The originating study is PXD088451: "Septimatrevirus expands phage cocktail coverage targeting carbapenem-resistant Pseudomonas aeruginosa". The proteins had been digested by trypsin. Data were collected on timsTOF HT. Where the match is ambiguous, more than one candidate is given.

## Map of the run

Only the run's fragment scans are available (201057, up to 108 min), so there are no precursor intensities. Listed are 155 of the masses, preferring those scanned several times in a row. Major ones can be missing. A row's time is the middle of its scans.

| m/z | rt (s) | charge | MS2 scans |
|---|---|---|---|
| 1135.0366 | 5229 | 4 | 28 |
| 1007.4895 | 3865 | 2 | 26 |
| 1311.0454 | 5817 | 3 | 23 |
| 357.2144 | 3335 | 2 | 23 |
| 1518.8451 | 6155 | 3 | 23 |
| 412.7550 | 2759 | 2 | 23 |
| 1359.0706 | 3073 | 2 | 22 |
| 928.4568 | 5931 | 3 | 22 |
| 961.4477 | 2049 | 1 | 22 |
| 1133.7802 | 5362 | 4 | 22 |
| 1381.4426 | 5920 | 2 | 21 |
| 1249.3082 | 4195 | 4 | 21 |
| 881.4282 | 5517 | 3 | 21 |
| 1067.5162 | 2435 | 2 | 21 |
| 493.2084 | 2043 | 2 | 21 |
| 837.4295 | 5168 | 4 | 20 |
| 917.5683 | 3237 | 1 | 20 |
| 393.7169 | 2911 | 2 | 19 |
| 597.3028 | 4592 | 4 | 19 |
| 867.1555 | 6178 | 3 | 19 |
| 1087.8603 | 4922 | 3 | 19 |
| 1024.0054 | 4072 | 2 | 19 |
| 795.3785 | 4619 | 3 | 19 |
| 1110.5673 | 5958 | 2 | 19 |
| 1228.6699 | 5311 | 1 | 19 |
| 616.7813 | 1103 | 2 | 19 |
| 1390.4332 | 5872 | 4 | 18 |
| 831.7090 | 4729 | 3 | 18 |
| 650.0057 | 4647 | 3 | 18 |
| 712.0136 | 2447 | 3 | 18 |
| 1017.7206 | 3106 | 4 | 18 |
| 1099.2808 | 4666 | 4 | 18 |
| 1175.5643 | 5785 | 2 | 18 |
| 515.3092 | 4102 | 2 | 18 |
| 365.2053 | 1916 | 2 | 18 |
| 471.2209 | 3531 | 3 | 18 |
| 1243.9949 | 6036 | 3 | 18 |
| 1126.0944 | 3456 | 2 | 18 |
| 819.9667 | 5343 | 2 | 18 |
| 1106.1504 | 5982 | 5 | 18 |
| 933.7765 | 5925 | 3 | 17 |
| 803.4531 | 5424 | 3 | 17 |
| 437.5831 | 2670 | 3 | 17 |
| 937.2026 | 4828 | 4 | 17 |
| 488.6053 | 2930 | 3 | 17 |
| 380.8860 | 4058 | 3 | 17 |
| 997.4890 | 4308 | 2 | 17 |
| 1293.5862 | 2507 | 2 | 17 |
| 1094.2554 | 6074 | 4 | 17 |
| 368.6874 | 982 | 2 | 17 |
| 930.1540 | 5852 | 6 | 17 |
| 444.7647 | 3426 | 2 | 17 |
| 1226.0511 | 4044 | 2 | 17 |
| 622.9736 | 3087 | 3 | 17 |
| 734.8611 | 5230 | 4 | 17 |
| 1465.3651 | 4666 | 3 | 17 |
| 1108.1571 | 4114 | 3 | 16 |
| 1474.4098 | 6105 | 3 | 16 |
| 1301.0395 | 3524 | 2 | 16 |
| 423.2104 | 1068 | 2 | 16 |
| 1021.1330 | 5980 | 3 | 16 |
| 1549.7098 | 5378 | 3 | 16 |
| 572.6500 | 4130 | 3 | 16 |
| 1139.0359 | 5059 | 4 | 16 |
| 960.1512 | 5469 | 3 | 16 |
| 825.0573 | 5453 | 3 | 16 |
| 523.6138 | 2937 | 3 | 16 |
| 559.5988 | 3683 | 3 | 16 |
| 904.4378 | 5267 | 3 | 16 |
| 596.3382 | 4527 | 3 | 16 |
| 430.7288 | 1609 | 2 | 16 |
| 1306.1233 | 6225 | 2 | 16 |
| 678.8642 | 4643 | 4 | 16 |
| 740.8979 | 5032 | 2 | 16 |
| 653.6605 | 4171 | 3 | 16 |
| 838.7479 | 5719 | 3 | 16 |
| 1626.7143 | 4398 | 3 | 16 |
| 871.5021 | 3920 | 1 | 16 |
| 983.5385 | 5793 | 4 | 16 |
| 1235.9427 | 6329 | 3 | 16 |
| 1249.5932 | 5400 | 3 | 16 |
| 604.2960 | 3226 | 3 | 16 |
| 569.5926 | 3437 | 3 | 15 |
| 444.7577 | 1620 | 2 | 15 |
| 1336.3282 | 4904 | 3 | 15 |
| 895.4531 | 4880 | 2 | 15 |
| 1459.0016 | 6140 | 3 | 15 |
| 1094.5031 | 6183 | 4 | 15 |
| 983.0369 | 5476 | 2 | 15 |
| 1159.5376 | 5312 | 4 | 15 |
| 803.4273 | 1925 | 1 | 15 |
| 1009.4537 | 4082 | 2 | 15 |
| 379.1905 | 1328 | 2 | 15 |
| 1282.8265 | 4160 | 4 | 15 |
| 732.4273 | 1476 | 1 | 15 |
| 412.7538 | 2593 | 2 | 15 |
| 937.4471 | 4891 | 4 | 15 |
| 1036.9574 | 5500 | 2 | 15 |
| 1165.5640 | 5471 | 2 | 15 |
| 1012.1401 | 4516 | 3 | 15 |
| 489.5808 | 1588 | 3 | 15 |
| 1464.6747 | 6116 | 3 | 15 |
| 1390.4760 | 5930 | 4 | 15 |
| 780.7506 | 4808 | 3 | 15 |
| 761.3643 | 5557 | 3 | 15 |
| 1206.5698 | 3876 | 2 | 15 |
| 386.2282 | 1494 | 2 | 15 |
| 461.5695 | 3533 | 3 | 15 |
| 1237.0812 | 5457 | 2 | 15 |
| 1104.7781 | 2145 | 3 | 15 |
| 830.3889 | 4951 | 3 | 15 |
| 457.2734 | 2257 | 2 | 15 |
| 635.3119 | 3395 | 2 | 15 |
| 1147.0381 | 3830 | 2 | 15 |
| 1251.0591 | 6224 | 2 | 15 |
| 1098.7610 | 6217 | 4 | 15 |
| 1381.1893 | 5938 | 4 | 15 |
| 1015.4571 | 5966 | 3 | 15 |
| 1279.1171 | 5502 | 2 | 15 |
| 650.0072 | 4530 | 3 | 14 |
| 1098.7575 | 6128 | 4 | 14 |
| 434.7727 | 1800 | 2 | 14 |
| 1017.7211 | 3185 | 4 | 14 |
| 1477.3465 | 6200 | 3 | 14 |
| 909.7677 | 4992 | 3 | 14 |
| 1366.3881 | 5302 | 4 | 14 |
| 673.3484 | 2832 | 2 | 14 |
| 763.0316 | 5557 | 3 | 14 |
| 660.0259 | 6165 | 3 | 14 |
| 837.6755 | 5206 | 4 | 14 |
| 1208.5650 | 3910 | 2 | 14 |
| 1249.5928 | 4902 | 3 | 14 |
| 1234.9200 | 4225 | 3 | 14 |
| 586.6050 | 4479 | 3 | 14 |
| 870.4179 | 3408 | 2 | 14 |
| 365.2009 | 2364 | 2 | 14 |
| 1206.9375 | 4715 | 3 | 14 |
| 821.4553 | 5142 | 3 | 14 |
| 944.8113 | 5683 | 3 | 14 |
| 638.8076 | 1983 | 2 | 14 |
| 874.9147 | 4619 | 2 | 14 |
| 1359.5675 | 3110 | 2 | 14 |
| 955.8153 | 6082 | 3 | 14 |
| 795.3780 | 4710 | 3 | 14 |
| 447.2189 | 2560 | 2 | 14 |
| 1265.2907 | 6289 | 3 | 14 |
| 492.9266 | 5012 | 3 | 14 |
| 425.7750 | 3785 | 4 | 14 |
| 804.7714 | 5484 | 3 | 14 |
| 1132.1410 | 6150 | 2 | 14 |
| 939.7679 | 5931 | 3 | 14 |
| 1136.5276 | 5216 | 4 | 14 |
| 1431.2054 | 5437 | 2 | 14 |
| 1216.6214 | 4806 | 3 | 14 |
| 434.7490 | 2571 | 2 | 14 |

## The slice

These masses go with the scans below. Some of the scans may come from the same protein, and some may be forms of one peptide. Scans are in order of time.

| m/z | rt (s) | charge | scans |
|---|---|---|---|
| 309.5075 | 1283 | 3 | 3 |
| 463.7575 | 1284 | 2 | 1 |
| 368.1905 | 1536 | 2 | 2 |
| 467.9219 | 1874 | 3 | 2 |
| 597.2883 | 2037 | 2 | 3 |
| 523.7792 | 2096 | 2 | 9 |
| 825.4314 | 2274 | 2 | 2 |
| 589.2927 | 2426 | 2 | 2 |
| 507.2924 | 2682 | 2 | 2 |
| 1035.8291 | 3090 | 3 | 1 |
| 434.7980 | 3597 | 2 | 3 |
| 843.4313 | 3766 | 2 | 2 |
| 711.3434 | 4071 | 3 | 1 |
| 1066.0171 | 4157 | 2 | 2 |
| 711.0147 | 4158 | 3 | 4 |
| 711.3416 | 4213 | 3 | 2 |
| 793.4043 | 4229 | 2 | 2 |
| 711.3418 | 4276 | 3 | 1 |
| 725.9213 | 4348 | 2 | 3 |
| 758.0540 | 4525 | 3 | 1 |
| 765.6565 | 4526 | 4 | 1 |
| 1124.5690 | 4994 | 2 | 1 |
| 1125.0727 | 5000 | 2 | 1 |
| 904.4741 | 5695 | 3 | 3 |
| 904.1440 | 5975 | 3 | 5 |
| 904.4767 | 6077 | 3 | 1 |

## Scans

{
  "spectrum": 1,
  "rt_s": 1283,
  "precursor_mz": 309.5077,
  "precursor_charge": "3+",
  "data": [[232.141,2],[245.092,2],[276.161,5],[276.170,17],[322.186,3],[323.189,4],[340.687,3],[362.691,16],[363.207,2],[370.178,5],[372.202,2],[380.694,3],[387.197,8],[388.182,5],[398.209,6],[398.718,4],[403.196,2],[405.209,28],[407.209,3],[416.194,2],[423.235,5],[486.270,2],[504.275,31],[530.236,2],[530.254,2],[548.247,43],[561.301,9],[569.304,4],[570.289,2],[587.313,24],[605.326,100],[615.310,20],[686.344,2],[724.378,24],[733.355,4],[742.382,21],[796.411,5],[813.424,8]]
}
Annotated peaks: 276.170 [y2 +TR]; 405.209 [y3 +E]; 504.275 [y4 +V]; 605.326 [y5 +T]; 742.382 [y6 +H]; 813.424 [y7 +A]; 407.209 [y7 2+]; 322.186 [b3 +LAH]; 423.235 [b4 +T]; 387.197 [y3-H2O]; 388.182 [y3-NH3]; 486.270 [y4-H2O]; 587.313 [y5-H2O]; 724.378 [y6-H2O]; 362.691 [y6-H2O 2+]; 398.209 [y7-H2O 2+]
First choice: LAHTVETR (0.99)

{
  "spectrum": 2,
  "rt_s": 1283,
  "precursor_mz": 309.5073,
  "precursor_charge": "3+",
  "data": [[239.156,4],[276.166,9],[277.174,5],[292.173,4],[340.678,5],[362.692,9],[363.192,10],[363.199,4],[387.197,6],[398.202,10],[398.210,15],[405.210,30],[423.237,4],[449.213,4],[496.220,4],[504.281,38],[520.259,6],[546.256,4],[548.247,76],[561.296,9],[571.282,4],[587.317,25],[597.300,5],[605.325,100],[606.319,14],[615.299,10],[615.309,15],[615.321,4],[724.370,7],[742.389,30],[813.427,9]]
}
Same precursor as scan 1 and at about the same time. The peaks in common include scan 1's b4, y2, y3, y4, y5, y6 and y7.
Annotated peaks: 276.166 [y2 +TR]; 405.210 [y3 +E]; 504.281 [y4 +V]; 605.325 [y5 +T]; 742.389 [y6 +H]; 813.427 [y7 +A]; 423.237 [b4]; 387.197 [y3-H2O]; 587.317 [y5-H2O]; 724.370 [y6-H2O]; 362.692 [y6-H2O 2+]; 398.210 [y7-H2O 2+]
First choice: LAHTVETR (0.99)

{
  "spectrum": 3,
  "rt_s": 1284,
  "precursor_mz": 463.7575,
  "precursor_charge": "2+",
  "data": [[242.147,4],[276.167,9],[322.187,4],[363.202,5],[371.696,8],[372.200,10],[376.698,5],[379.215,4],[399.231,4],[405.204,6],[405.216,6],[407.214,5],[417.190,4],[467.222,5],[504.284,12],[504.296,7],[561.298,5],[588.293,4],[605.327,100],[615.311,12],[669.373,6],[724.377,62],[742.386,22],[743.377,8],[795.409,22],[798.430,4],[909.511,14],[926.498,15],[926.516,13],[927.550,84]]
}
Same neutral mass as scan 2, in a different charge state and at about the same time. Recurring here: scan 2's y2, y3, y4, y5 and y6.
Annotated peaks: 276.167 [y2 +TR]; 405.204 [y3 +E]; 504.284 [y4 +V]; 605.327 [y5 +T]; 742.386 [y6 +H]; 371.696 [y6 2+]; 407.214 [y7 2+ +A]; 322.187 [b3 +LAH]; 376.698 [b7 2+]; 588.293 [y5-NH3]; 724.377 [y6-H2O]; 795.409 [y7-H2O]; 504.296 [b5-H2O]; 467.222 [internal-HTVE]
First choice: LAHTVETR (0.99)

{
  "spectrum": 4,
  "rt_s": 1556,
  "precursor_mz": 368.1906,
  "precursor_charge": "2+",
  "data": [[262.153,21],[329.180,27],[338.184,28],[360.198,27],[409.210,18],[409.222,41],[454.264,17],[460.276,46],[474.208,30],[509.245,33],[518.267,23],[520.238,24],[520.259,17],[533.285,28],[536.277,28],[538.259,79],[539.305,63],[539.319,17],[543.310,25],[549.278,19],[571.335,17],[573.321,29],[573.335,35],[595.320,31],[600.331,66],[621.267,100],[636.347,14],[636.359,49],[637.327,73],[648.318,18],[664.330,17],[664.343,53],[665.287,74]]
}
Annotated peaks: no ion series assigned
First choice: no peptide assigned

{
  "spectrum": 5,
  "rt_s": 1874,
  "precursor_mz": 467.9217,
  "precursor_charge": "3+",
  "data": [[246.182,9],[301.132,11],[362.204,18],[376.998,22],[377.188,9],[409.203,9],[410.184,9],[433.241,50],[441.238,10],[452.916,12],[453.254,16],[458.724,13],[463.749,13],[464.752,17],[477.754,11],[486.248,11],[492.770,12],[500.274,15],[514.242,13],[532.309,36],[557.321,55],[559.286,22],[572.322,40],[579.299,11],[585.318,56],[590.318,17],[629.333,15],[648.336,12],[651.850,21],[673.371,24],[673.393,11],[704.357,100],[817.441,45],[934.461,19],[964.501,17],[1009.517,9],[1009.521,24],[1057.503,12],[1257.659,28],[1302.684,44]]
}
Annotated peaks: 246.182 [y2 +VK]; 590.318 [y5 +NTE]; 704.357 [y7 +GG]; 817.441 [y8 +L]; 477.754 [y9 2+ +H]; 559.286 [y10 2+ +Y]; 1302.684 [y11 +K(cam)]; 651.850 [y11 2+]; 585.318 [b4]; 463.749 [b8 2+]; 629.333 [y6-H2O]; 1009.521 [b9-H2O]; 557.321 [a4]; 301.132 [internal-YH]; 486.248 [internal-K(cam)YH]
First choice: VK(cam)YHLGGNTEVK (0.85)

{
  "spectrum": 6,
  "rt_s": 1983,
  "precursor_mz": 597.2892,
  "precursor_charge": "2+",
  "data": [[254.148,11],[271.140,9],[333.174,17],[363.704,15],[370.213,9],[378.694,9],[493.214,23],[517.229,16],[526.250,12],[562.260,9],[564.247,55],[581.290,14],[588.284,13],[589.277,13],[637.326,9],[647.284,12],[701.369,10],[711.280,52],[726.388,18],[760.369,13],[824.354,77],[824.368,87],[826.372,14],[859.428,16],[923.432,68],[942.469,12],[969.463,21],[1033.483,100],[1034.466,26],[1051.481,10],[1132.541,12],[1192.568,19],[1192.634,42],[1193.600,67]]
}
Annotated peaks: 333.174 [y3 +GEK]; 493.214 [y4 +C(cam)]; 564.247 [y5 +A]; 711.280 [y6 +M(ox)]; 824.368 [y7 +L]; 923.432 [y8 +V]; 1051.481 [y9 +Q]; 526.250 [y9 2+]; 271.140 [b3 +AAQ]; 370.213 [b4 +V]; 701.369 [b7 +LM(ox)A]; 647.284 [y6-CH4SO]; 760.369 [y7-CH4SO]; 1033.483 [y9-H2O]; 1034.466 [y9-NH3]; 588.284 [p-H2O 2+]
First choice: AAQVLM(ox)AC(cam)GEK (0.99)

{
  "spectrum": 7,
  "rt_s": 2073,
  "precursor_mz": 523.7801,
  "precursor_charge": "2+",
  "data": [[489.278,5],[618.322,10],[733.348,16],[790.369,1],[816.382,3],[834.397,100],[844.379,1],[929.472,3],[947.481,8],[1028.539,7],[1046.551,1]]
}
Annotated peaks: 489.278 [y4]; 834.397 [y7 +EES]; 947.481 [y8 +L]; 816.382 [y7-H2O]; 929.472 [y8-H2O]; 1046.551 [p]
First choice: VLEESRDAK (0.80)

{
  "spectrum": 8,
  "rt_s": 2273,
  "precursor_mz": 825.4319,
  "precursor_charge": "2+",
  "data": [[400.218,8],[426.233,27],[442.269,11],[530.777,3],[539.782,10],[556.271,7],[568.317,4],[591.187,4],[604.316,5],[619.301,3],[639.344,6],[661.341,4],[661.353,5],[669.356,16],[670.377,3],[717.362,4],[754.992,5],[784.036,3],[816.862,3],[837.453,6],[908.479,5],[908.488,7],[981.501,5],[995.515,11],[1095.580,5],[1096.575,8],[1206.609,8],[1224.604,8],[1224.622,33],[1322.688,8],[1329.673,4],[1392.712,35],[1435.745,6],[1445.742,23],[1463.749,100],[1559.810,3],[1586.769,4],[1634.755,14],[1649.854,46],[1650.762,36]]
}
Annotated peaks: 426.233 [y5]; 981.501 [y11]; 400.218 [b4]; 669.356 [b7 +PAT]; 837.453 [b9 +PA]; 908.479 [b10 +A]; 995.515 [b11 +S]; 1224.622 [b13 +TQ]; 661.341 [b14 2+ +P]; 1392.712 [b15 +A]; 1463.749 [b16 +A]; 539.782 [b12-H2O 2+]; 1206.609 [b13-H2O]; 1445.742 [b16-H2O]; 1435.745 [a16]; 1649.854 [p]; 556.271 [internal-PAASTQ]
First choice: KAEAPATPAASTQPAAPA (0.99)

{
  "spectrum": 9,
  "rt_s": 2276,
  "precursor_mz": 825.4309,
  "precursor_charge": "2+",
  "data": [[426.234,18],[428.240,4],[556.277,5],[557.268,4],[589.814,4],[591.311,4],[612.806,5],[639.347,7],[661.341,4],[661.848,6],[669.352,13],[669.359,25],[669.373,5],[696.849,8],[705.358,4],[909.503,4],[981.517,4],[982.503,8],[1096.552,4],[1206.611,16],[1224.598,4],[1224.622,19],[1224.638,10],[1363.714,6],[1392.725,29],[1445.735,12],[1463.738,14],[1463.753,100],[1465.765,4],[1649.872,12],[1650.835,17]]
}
Same precursor as scan 8 and at about the same time. Shared peaks include that scan's b7, b13, b14 2+, b15, b16, y5 and y11.
Annotated peaks: 426.234 [y5]; 981.517 [y11]; 669.359 [b7]; 1096.552 [b12]; 1224.622 [b13 +Q]; 612.806 [b13 2+]; 661.341 [b14 2+ +P]; 1392.725 [b15 +A]; 696.849 [b15 2+]; 1463.753 [b16 +A]; 1206.611 [b13-H2O]; 1445.735 [b16-H2O]; 556.277 [internal-PAASTQ]
First choice: KAEAPATPAASTQPAAPA (0.90)

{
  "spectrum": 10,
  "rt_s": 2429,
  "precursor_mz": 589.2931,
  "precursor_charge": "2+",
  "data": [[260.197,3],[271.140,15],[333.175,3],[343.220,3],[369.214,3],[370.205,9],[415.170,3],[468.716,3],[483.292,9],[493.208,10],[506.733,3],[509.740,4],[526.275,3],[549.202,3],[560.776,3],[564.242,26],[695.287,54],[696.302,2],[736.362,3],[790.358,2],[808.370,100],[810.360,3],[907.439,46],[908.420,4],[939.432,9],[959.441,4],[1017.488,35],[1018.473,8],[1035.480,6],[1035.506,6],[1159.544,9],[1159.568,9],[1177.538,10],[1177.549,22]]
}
Compared with scan 6, the neutral mass is about 15.99 Da lighter. The peaks in common include that scan's b3, b4, y3, y4 and y5. Moved by the same mass: that scan's y6 to 695.287, y7 to 808.370, y8 to 907.439, y9 to 1035.506.
Annotated peaks: 333.175 [y3 +GEK]; 493.208 [y4 +C(cam)]; 564.242 [y5 +A]; 695.287 [y6 +M]; 808.370 [y7 +L]; 907.439 [y8 +V]; 1035.506 [y9 +Q]; 271.140 [b3 +AAQ]; 370.205 [b4 +V]; 483.292 [b5 +L]; 790.358 [y7-H2O]; 1017.488 [y9-H2O]; 1018.473 [y9-NH3]; 509.740 [y9-NH3 2+]
First choice: AAQVLMAC(cam)GEK (0.99)

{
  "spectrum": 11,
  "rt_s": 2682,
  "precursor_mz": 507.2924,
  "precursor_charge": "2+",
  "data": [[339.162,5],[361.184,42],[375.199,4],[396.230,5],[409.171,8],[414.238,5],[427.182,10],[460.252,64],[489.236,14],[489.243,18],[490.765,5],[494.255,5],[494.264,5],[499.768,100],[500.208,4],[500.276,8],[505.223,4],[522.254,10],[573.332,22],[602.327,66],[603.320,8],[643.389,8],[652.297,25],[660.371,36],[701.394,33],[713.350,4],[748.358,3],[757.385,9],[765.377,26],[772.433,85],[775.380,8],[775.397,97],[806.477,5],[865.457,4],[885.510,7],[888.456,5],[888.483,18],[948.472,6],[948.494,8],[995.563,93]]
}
Annotated peaks: 375.199 [y3 +AER]; 489.243 [y4 +N]; 602.327 [y5 +I]; 701.394 [y6 +V]; 772.433 [y7 +A]; 885.510 [y8 +L]
First choice: QLAVINAER (0.98)

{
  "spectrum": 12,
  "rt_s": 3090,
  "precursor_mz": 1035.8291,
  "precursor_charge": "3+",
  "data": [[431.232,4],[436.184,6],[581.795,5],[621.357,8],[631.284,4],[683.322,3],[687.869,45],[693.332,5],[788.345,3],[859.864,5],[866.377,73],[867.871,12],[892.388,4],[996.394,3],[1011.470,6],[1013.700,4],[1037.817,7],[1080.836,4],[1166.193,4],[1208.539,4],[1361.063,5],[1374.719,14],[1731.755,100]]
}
Annotated peaks: no ion series assigned
First choice: no reliable match

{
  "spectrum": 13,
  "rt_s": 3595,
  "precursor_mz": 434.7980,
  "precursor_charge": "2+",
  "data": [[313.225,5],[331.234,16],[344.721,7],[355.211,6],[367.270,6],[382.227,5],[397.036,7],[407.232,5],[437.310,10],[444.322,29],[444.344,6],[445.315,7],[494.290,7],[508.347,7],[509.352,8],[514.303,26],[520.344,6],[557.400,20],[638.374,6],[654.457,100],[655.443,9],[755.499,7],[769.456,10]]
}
Annotated peaks: 331.234 [y3 +LAK]; 444.322 [y4 +I]; 557.400 [y5 +I]; 654.457 [y6 +P]; 755.499 [y7 +T]; 313.225 [y3-H2O]; 520.344 [b5-H2O]; 437.310 [internal-PIIL]; 508.347 [internal-PIILA]
First choice: ITPIILAK (0.99)

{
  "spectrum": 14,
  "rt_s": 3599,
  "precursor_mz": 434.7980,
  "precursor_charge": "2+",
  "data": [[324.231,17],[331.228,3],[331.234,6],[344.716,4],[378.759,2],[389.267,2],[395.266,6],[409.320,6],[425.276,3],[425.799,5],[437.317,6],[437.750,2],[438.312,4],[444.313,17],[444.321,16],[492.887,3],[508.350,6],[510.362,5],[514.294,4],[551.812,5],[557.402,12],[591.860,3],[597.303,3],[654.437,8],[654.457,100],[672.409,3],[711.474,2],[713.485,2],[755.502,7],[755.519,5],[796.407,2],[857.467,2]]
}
The same precursor as scan 13 and at about the same time. Shared peaks include that scan's y3, y4, y5, y6 and y7.
Annotated peaks: 331.234 [y3 +LAK]; 444.321 [y4 +I]; 557.402 [y5 +I]; 654.457 [y6 +P]; 755.502 [y7 +T]; 425.276 [b4]; 324.231 [internal-PII]; 508.350 [internal-PIILA]
First choice: ITPIILAK (0.99)

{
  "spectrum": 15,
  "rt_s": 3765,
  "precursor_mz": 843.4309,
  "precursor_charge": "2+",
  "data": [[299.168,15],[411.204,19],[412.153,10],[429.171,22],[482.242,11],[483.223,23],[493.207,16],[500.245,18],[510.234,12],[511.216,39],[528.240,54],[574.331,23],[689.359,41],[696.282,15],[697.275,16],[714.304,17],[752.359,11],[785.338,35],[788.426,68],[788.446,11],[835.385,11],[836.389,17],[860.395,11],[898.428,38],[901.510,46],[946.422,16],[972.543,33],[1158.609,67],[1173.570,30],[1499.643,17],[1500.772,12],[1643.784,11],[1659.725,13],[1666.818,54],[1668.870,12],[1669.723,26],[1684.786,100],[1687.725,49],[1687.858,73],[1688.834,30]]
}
Annotated peaks: 574.331 [y5]; 689.359 [y6 +D]; 788.426 [y7 +V]; 901.510 [y8 +I]; 972.543 [y9 +A]; 1158.609 [y11 +GE]; 1500.772 [y14 +NEV]; 429.171 [b5]; 528.240 [b6 +V]; 714.304 [b8 +GE]; 785.338 [b9 +A]; 898.428 [b10 +I]; 510.234 [b6-H2O]; 511.216 [b6-NH3]; 697.275 [b8-NH3]; 500.245 [a6]
First choice: GGANEVGEAIVDSQALR (0.99)

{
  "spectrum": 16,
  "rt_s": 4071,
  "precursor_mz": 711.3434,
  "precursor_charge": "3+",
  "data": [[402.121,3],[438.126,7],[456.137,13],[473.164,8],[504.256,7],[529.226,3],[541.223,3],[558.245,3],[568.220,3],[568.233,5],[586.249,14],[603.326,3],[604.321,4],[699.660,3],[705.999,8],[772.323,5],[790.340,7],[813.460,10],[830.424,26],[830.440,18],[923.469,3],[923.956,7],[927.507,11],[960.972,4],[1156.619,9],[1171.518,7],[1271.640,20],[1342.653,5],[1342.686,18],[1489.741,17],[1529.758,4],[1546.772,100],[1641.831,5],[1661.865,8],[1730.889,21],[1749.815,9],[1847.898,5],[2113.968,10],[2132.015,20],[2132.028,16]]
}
Annotated peaks: 504.256 [y4]; 603.326 [y5 +V]; 813.460 [y7 +PL]; 927.507 [y8 +N]; 1156.619 [y11 +SAA]; 1271.640 [y12 +N(deam)]; 1342.686 [y13 +A]; 1489.741 [y14 +F]; 1546.772 [y15 +G]; 830.424 [y16 2+ +L]; 1730.889 [y17 +A]; 923.469 [y18 2+ +D]; 402.121 [b4]; 473.164 [b5 +A]; 586.249 [b6 +L]; 790.340 [b8 +GF]; 1529.758 [y15-NH3]; 1641.831 [y16-H2O]; 456.137 [b5-NH3]; 568.233 [b6-H2O]; 772.323 [b8-H2O]; 2132.015 [p]
First choice: GDNDALGFAN(deam)SAANPLVHYGK (0.98)

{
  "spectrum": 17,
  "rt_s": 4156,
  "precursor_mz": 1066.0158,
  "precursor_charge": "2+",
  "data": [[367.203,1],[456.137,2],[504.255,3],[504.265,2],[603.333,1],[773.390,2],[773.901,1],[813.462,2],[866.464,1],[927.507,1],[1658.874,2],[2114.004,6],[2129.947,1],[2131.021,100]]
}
Compared with scan 16, this peptide measures about 0.99 Da lighter. The peaks in common include scan 16's y4, y5, y7 and y8.
Annotated peaks: 367.203 [y3 +YGK]; 504.255 [y4 +H]; 603.333 [y5 +V]; 813.462 [y7 +PL]; 927.507 [y8 +N]; 773.390 [y15 2+]; 1658.874 [y16 +L]; 456.137 [b5-NH3]; 2131.021 [p]
First choice: GDNDALGFANSAANPLVHYGK (0.90)

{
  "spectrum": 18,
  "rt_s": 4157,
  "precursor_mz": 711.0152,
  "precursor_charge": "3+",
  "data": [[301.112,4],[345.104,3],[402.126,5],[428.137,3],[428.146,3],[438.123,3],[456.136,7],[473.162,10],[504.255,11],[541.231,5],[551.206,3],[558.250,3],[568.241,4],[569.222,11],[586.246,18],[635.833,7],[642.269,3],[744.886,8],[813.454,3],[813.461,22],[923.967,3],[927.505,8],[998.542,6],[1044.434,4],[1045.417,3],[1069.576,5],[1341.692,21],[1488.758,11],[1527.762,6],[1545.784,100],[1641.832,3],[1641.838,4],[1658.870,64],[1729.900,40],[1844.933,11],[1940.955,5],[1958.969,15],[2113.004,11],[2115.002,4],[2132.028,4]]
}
The same neutral mass as scan 17, in a different charge state and at about the same time. The peaks in common include that scan's y4, y7, y8 and y16.
Annotated peaks: 504.255 [y4]; 813.461 [y7 +PLV]; 927.505 [y8 +N]; 998.542 [y9 +A]; 1069.576 [y10 +A]; 635.833 [y12 2+ +NS]; 1341.692 [y13 +A]; 1488.758 [y14 +F]; 744.886 [y14 2+]; 1545.784 [y15 +G]; 1658.870 [y16 +L]; 1729.900 [y17 +A]; 1844.933 [y18 +D]; 1958.969 [y19 +N]; 402.126 [b4]; 473.162 [b5 +A]; 586.246 [b6 +L]; 1527.762 [y15-H2O]; 1641.838 [y16-NH3]; 1940.955 [y19-H2O]; 456.136 [b5-NH3]; 568.241 [b6-H2O]; 569.222 [b6-NH3]; 1044.434 [b11-H2O]; 1045.417 [b11-NH3]; 558.250 [a6]; 301.112 [internal-NDA]; 345.104 [internal-DND]
First choice: GDNDALGFANSAANPLVHYGK (0.99)

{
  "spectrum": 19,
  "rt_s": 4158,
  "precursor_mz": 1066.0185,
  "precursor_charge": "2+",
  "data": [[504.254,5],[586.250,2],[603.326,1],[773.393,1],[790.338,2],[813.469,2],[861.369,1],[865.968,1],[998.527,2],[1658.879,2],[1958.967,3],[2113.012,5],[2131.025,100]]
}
The same neutral mass as scan 18, in a different charge state and at about the same time. Shared peaks include that scan's b6, y4, y7, y9, y16 and y19.
Annotated peaks: 504.254 [y4]; 603.326 [y5 +V]; 813.469 [y7 +PL]; 998.527 [y9 +AN]; 773.393 [y15 2+]; 1658.879 [y16 +L]; 1958.967 [y19 +NDA]; 586.250 [b6]; 790.338 [b8 +GF]; 861.369 [b9 +A]; 2131.025 [p]
First choice: GDNDALGFANSAANPLVHYGK (0.90)

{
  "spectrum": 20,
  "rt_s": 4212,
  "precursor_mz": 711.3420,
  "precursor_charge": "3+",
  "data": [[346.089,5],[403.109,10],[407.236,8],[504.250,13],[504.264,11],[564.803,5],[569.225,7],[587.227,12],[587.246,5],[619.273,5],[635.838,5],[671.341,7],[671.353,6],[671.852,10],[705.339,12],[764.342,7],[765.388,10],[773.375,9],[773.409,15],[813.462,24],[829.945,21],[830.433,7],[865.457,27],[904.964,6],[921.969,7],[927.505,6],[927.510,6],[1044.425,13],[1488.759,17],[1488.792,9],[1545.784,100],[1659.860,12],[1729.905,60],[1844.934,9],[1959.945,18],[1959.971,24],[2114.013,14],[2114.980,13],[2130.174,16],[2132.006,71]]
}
The same precursor as scan 16, but 2 min later. A modification may sit on another residue here, which would move the fragments between the two sites. Shared peaks include that scan's y4, y7 and y8.
Annotated peaks: 504.250 [y4]; 813.462 [y7 +PLV]; 407.236 [y7 2+]; 927.505 [y8 +N]; 635.838 [y12 2+]; 671.353 [y13 2+ +A]; 1488.759 [y14 +F]; 1545.784 [y15 +G]; 773.409 [y15 2+]; 829.945 [y16 2+ +L]; 1729.905 [y17 +A]; 865.457 [y17 2+]; 1844.934 [y18 +D]; 1959.945 [y19 +N(deam)]; 403.109 [b4]; 587.227 [b6 +AL]; 569.225 [b6-H2O]; 705.339 [p-H2O 3+]; 2132.006 [p]; 346.089 [internal-DN(deam)D]; 671.852 [y13 2+ iso1]
First choice: GDN(deam)DALGFANSAANPLVHYGK (0.90)

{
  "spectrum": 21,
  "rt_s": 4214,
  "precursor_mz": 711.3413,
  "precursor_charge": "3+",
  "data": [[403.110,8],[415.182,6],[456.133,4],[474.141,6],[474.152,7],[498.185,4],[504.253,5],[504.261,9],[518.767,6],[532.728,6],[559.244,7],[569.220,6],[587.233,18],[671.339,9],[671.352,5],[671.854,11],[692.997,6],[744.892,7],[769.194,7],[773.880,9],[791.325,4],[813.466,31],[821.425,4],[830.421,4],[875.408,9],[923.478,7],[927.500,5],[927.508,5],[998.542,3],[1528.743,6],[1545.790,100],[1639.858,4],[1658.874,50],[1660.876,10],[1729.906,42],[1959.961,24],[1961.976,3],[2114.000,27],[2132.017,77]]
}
Same precursor as scan 20 and at about the same time. Shared peaks include that scan's b6, y4, y7, y8, y13 2+, y15, y17 and y19.
Annotated peaks: 504.253 [y4]; 813.466 [y7 +PLV]; 927.508 [y8 +N]; 998.542 [y9 +A]; 671.352 [y13 2+]; 744.892 [y14 2+ +F]; 1545.790 [y15 +G]; 1658.874 [y16 +L]; 1729.906 [y17 +A]; 1959.961 [y19 +N(deam)D]; 403.110 [b4]; 474.152 [b5 +A]; 587.233 [b6 +L]; 791.325 [b8 +GF]; 1528.743 [y15-NH3]; 821.425 [y16-NH3 2+]; 456.133 [b5-H2O]; 569.220 [b6-H2O]; 2132.017 [p]; 415.182 [internal-N(deam)DAL]
First choice: GDN(deam)DALGFANSAANPLVHYGK (0.90)

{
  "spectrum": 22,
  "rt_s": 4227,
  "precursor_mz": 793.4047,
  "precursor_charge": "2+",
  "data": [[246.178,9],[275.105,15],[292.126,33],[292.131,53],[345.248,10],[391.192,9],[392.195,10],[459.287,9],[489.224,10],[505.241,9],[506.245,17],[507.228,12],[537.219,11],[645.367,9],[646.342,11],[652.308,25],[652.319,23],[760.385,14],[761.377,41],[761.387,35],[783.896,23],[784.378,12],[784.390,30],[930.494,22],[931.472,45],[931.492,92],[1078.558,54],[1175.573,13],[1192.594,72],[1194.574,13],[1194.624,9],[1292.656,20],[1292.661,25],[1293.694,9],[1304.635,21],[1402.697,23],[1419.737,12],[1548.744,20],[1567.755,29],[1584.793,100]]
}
Annotated peaks: no ion series assigned
First choice: unidentified

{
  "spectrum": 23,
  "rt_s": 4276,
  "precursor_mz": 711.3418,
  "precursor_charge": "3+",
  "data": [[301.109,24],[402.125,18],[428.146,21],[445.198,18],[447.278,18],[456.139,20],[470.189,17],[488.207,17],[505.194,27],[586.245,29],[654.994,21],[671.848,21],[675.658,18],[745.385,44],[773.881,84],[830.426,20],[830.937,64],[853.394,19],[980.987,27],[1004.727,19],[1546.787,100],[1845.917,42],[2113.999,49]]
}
Annotated peaks: 671.848 [y13 2+]; 745.385 [y14 2+ +F]; 1546.787 [y15 +G]; 773.881 [y15 2+]; 830.426 [y16 2+ +L]; 1845.917 [y18 +DA]; 402.125 [b4]; 586.245 [b6 +AL]; 456.139 [b5-NH3]
First choice: GDNDALGFAN(deam)SAANPLVHYGK (0.45) or GDNDALGFANSAAN(deam)PLVHYGK (0.35)
These differ only in where the modification sits.

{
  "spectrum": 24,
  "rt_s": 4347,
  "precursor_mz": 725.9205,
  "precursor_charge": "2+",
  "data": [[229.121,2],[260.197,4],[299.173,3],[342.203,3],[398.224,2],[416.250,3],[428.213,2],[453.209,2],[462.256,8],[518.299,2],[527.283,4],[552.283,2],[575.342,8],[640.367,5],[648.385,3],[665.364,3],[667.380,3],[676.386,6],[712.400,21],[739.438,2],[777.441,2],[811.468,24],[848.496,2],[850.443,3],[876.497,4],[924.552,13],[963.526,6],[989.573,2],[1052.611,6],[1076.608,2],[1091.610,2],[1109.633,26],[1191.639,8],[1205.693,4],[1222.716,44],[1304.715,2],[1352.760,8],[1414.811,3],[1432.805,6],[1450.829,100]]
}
Annotated peaks: 260.197 [y2 +LK]; 462.256 [y4 +SD]; 575.342 [y5 +L]; 712.400 [y6 +H]; 811.468 [y7 +V]; 924.552 [y8 +I]; 1052.611 [y9 +Q]; 1109.633 [y10 +G]; 1222.716 [y11 +L]; 676.386 [y12 2+ +E]; 229.121 [b2 +VE]; 342.203 [b3 +L]; 527.283 [b5 +GQ]; 640.367 [b6 +I]; 739.438 [b7 +V]; 876.497 [b8 +H]; 989.573 [b9 +L]; 1076.608 [b10 +S]; 1191.639 [b11 +D]; 1304.715 [b12 +L]; 518.299 [y9-NH3 2+]; 1205.693 [y11-NH3]; 667.380 [y12-H2O 2+]; 848.496 [a8]; 1450.829 [p]; 299.173 [internal-LGQ]; 428.213 [internal-ELGQ]; 453.209 [internal-HLSD]
First choice: VELGQIVHLSDLK (0.99)

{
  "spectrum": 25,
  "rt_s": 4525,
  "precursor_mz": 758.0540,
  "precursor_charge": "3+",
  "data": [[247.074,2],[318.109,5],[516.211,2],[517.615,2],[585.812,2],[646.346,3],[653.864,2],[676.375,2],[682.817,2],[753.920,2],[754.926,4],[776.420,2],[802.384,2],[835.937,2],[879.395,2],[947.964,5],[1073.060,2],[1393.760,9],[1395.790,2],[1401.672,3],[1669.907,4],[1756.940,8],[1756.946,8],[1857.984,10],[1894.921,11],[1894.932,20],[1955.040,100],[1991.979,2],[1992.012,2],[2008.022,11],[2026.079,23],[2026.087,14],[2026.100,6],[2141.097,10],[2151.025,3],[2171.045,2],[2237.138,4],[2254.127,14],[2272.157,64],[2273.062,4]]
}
Annotated peaks: 653.864 [y11 2+]; 1393.760 [y12 +S]; 753.920 [y13 2+ +I]; 1669.907 [y14 +Y]; 1756.940 [y15 +S]; 1857.984 [y16 +T]; 1955.040 [y17 +P]; 2026.079 [y18 +A]; 2141.097 [y19 +D]; 247.074 [b2 +MD]; 318.109 [b3 +A]; 516.211 [b5 +PT]; 879.395 [b8 +SYI]
First choice: MDAPTSYISPETYDKLTVIK (0.90)

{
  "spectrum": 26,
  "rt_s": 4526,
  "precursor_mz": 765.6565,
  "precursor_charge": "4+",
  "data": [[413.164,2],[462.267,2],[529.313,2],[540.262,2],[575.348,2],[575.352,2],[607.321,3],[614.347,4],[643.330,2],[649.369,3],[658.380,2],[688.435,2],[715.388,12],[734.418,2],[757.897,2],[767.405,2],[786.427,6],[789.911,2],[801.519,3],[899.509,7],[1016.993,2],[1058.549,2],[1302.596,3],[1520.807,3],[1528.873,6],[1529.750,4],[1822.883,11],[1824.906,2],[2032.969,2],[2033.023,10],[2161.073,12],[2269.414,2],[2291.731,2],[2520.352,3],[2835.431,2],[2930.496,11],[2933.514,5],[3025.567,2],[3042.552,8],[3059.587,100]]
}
Annotated peaks: 529.313 [y4]; 715.388 [y5 +W]; 786.427 [y6 +A]; 899.509 [y7 +L]; 789.911 [b14 2+]; 1822.883 [b16 +DE]; 2033.023 [b18 +PL]; 2161.073 [b19 +Q]; 3059.587 [p]; 413.164 [internal-PDEA]
First choice: KPDEAPVESLDQLRDEPLQLAWEKPR (0.90)
Likely co-fragmented peptide: TLQEQQLLLSSLR (2+, m/z 764.94): 462.267 [y4]; 575.352 [y5]; 688.435 [y6]; 801.519 [y7]

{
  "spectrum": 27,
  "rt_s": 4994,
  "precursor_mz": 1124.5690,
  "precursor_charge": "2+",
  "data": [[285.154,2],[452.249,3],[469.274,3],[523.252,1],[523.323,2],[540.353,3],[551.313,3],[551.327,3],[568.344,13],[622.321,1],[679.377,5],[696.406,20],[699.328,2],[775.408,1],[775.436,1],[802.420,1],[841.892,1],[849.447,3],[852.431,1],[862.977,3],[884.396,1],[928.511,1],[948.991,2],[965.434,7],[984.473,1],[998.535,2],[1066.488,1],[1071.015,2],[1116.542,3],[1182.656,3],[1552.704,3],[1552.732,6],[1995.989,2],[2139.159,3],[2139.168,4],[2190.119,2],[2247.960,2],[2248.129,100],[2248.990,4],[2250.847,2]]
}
Annotated peaks: 965.434 [y8]; 1066.488 [y9 +T]; 1552.732 [y13]; 285.154 [b3 +GNL]; 469.274 [b5 +LA]; 568.344 [b6 +V]; 696.406 [b7 +Q]; 1182.656 [b11]; 452.249 [b5-NH3]; 551.313 [b6-NH3]; 679.377 [b7-NH3]; 775.436 [b8-H2O]; 540.353 [a6]; 2248.129 [p]
First choice: GNLLAVQPELFTPDYQSAER (0.90)

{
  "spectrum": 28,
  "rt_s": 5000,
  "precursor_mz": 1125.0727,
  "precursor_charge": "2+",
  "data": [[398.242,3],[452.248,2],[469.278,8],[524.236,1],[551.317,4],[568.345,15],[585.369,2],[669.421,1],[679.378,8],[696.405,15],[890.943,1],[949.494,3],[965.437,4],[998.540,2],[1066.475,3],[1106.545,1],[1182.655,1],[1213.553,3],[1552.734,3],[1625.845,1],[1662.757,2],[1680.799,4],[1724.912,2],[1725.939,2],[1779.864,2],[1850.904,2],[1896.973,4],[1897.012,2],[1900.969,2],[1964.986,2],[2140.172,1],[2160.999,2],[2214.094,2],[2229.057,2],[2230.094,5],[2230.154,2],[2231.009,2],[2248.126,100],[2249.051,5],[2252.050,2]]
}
Annotated peaks: 965.437 [y8]; 1066.475 [y9 +T]; 1213.553 [y10 +F]; 1552.734 [y13 +PEL]; 1680.799 [y14 +Q]; 1779.864 [y15 +V]; 1850.904 [y16 +A]; 398.242 [b4]; 469.278 [b5 +A]; 568.345 [b6 +V]; 696.405 [b7 +Q]; 1182.655 [b11]; 452.248 [b5-NH3]; 551.317 [b6-NH3]; 679.378 [b7-NH3]; 2248.126 [p]
First choice: GNLLAVQPELFTPDYQSAER picked at isotope +1 (0.90)

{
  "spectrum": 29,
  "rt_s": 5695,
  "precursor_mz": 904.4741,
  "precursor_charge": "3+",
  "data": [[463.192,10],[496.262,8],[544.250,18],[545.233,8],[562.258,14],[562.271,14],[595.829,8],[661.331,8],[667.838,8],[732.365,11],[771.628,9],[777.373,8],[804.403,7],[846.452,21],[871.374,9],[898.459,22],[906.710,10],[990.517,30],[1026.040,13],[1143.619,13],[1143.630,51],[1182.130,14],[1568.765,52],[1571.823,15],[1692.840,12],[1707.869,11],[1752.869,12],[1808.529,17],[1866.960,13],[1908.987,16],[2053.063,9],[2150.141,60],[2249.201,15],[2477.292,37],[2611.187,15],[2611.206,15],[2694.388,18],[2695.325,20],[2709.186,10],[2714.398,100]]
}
Annotated peaks: 846.452 [y8]; 1143.630 [y11 +PSI]; 1571.823 [y15]; 898.459 [y17 2+ +SH]; 1908.987 [y18 +I]; 990.517 [y19 2+ +A]; 1026.040 [y20 2+ +A]; 2150.141 [y21 +V]; 2249.201 [y22 +V]; 1182.130 [y23 2+ +N]; 2477.292 [y25 +GG]; 463.192 [b5]; 562.258 [b6 +V]; 661.331 [b7 +V]; 732.365 [b8 +A]; 1568.765 [b16]; 1752.869 [b18 +PS]; 544.250 [b6-H2O]; 545.233 [b6-NH3]
First choice: SFGGNVVAAISHLGEEPSIN(deam)DLIGSVK (0.80)

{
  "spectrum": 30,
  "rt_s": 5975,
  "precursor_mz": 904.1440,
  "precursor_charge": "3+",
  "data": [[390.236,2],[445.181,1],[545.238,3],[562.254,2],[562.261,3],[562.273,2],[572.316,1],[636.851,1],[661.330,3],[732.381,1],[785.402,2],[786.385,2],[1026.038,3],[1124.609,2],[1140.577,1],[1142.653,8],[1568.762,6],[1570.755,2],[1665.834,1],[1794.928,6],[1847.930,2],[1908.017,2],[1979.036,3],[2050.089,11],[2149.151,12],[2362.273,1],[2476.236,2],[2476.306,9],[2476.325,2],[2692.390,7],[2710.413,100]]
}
Annotated peaks: 390.236 [y4]; 1142.653 [y11]; 1794.928 [y17]; 1908.017 [y18 +I]; 1979.036 [y19 +A]; 2050.089 [y20 +A]; 2149.151 [y21 +V]; 1124.609 [y22 2+ +V]; 2362.273 [y23 +N]; 2476.306 [y25 +GG]; 562.261 [b6]; 661.330 [b7 +V]; 732.381 [b8 +A]; 1140.577 [b12]; 1568.762 [b16]; 1665.834 [b17 +P]; 445.181 [b5-H2O]; 545.238 [b6-NH3]; 785.402 [b9-H2O]; 786.385 [b9-NH3]; 562.273 [b12-NH3 2+]; 1847.930 [b19-H2O]; 2710.413 [p]
First choice: SFGGNVVAAISHLGEEPSINDLIGSVK (0.90)

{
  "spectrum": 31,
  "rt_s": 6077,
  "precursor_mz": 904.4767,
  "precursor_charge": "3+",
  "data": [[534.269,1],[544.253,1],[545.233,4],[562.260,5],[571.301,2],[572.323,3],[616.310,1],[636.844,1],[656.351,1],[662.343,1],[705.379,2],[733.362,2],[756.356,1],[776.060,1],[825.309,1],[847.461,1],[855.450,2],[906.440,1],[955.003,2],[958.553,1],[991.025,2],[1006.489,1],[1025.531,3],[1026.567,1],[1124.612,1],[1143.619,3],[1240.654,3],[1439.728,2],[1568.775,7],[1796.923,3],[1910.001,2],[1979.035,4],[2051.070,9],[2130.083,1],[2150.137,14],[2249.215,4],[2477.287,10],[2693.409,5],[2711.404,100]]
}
Against scan 30, the neutral mass is about 1.00 Da heavier. Recurring here: scan 30's b6 and b16. Moved by the same mass: scan 30's y20 to 2051.070, y21 to 2150.137, y25 to 2477.287.
Annotated peaks: 1143.619 [y11]; 572.323 [y11 2+]; 636.844 [y12 2+ +E]; 955.003 [y18 2+]; 2051.070 [y20 +AA]; 2150.137 [y21 +V]; 2249.215 [y22 +V]; 2477.287 [y25 +GGN]; 562.260 [b6]; 1439.728 [b15]; 1568.775 [b16 +E]; 544.253 [b6-H2O]; 545.233 [b6-NH3]; 534.269 [a6]; 2711.404 [p]
First choice: SFGGNVVAAISHLGEEPSIN(deam)DLIGSVK (0.55)

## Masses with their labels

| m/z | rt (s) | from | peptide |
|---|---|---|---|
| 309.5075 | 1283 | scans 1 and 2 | LAHTVETR |
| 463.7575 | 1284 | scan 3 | LAHTVETR |
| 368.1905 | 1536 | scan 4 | no label |
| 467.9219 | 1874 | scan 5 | VK(cam)YHLGGNTEVK |
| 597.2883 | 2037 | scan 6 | AAQVLM(ox)AC(cam)GEK |
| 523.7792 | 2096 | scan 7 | VLEESRDAK (uncertain) |
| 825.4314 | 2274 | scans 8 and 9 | KAEAPATPAASTQPAAPA |
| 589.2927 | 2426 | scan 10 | AAQVLMAC(cam)GEK |
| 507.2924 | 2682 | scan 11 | QLAVINAER |
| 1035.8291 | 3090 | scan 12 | no label |
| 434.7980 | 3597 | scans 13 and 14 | ITPIILAK |
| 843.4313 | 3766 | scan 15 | GGANEVGEAIVDSQALR |
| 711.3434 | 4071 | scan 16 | GDNDALGFAN(deam)SAANPLVHYGK |
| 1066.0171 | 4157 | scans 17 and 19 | GDNDALGFANSAANPLVHYGK |
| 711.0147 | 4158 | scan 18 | GDNDALGFANSAANPLVHYGK |
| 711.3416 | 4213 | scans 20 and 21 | GDN(deam)DALGFANSAANPLVHYGK |
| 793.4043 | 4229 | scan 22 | no label |
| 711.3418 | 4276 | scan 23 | GDNDALGFAN(deam)SAANPLVHYGK (only a guess) |
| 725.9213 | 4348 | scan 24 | VELGQIVHLSDLK |
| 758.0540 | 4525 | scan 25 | MDAPTSYISPETYDKLTVIK |
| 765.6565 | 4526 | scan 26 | KPDEAPVESLDQLRDEPLQLAWEKPR |
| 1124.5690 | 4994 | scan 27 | GNLLAVQPELFTPDYQSAER |
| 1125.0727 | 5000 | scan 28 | GNLLAVQPELFTPDYQSAER picked at isotope +1 |
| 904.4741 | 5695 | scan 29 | SFGGNVVAAISHLGEEPSIN(deam)DLIGSVK (uncertain) |
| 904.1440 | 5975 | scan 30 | SFGGNVVAAISHLGEEPSINDLIGSVK |
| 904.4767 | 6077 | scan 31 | SFGGNVVAAISHLGEEPSIN(deam)DLIGSVK (uncertain) |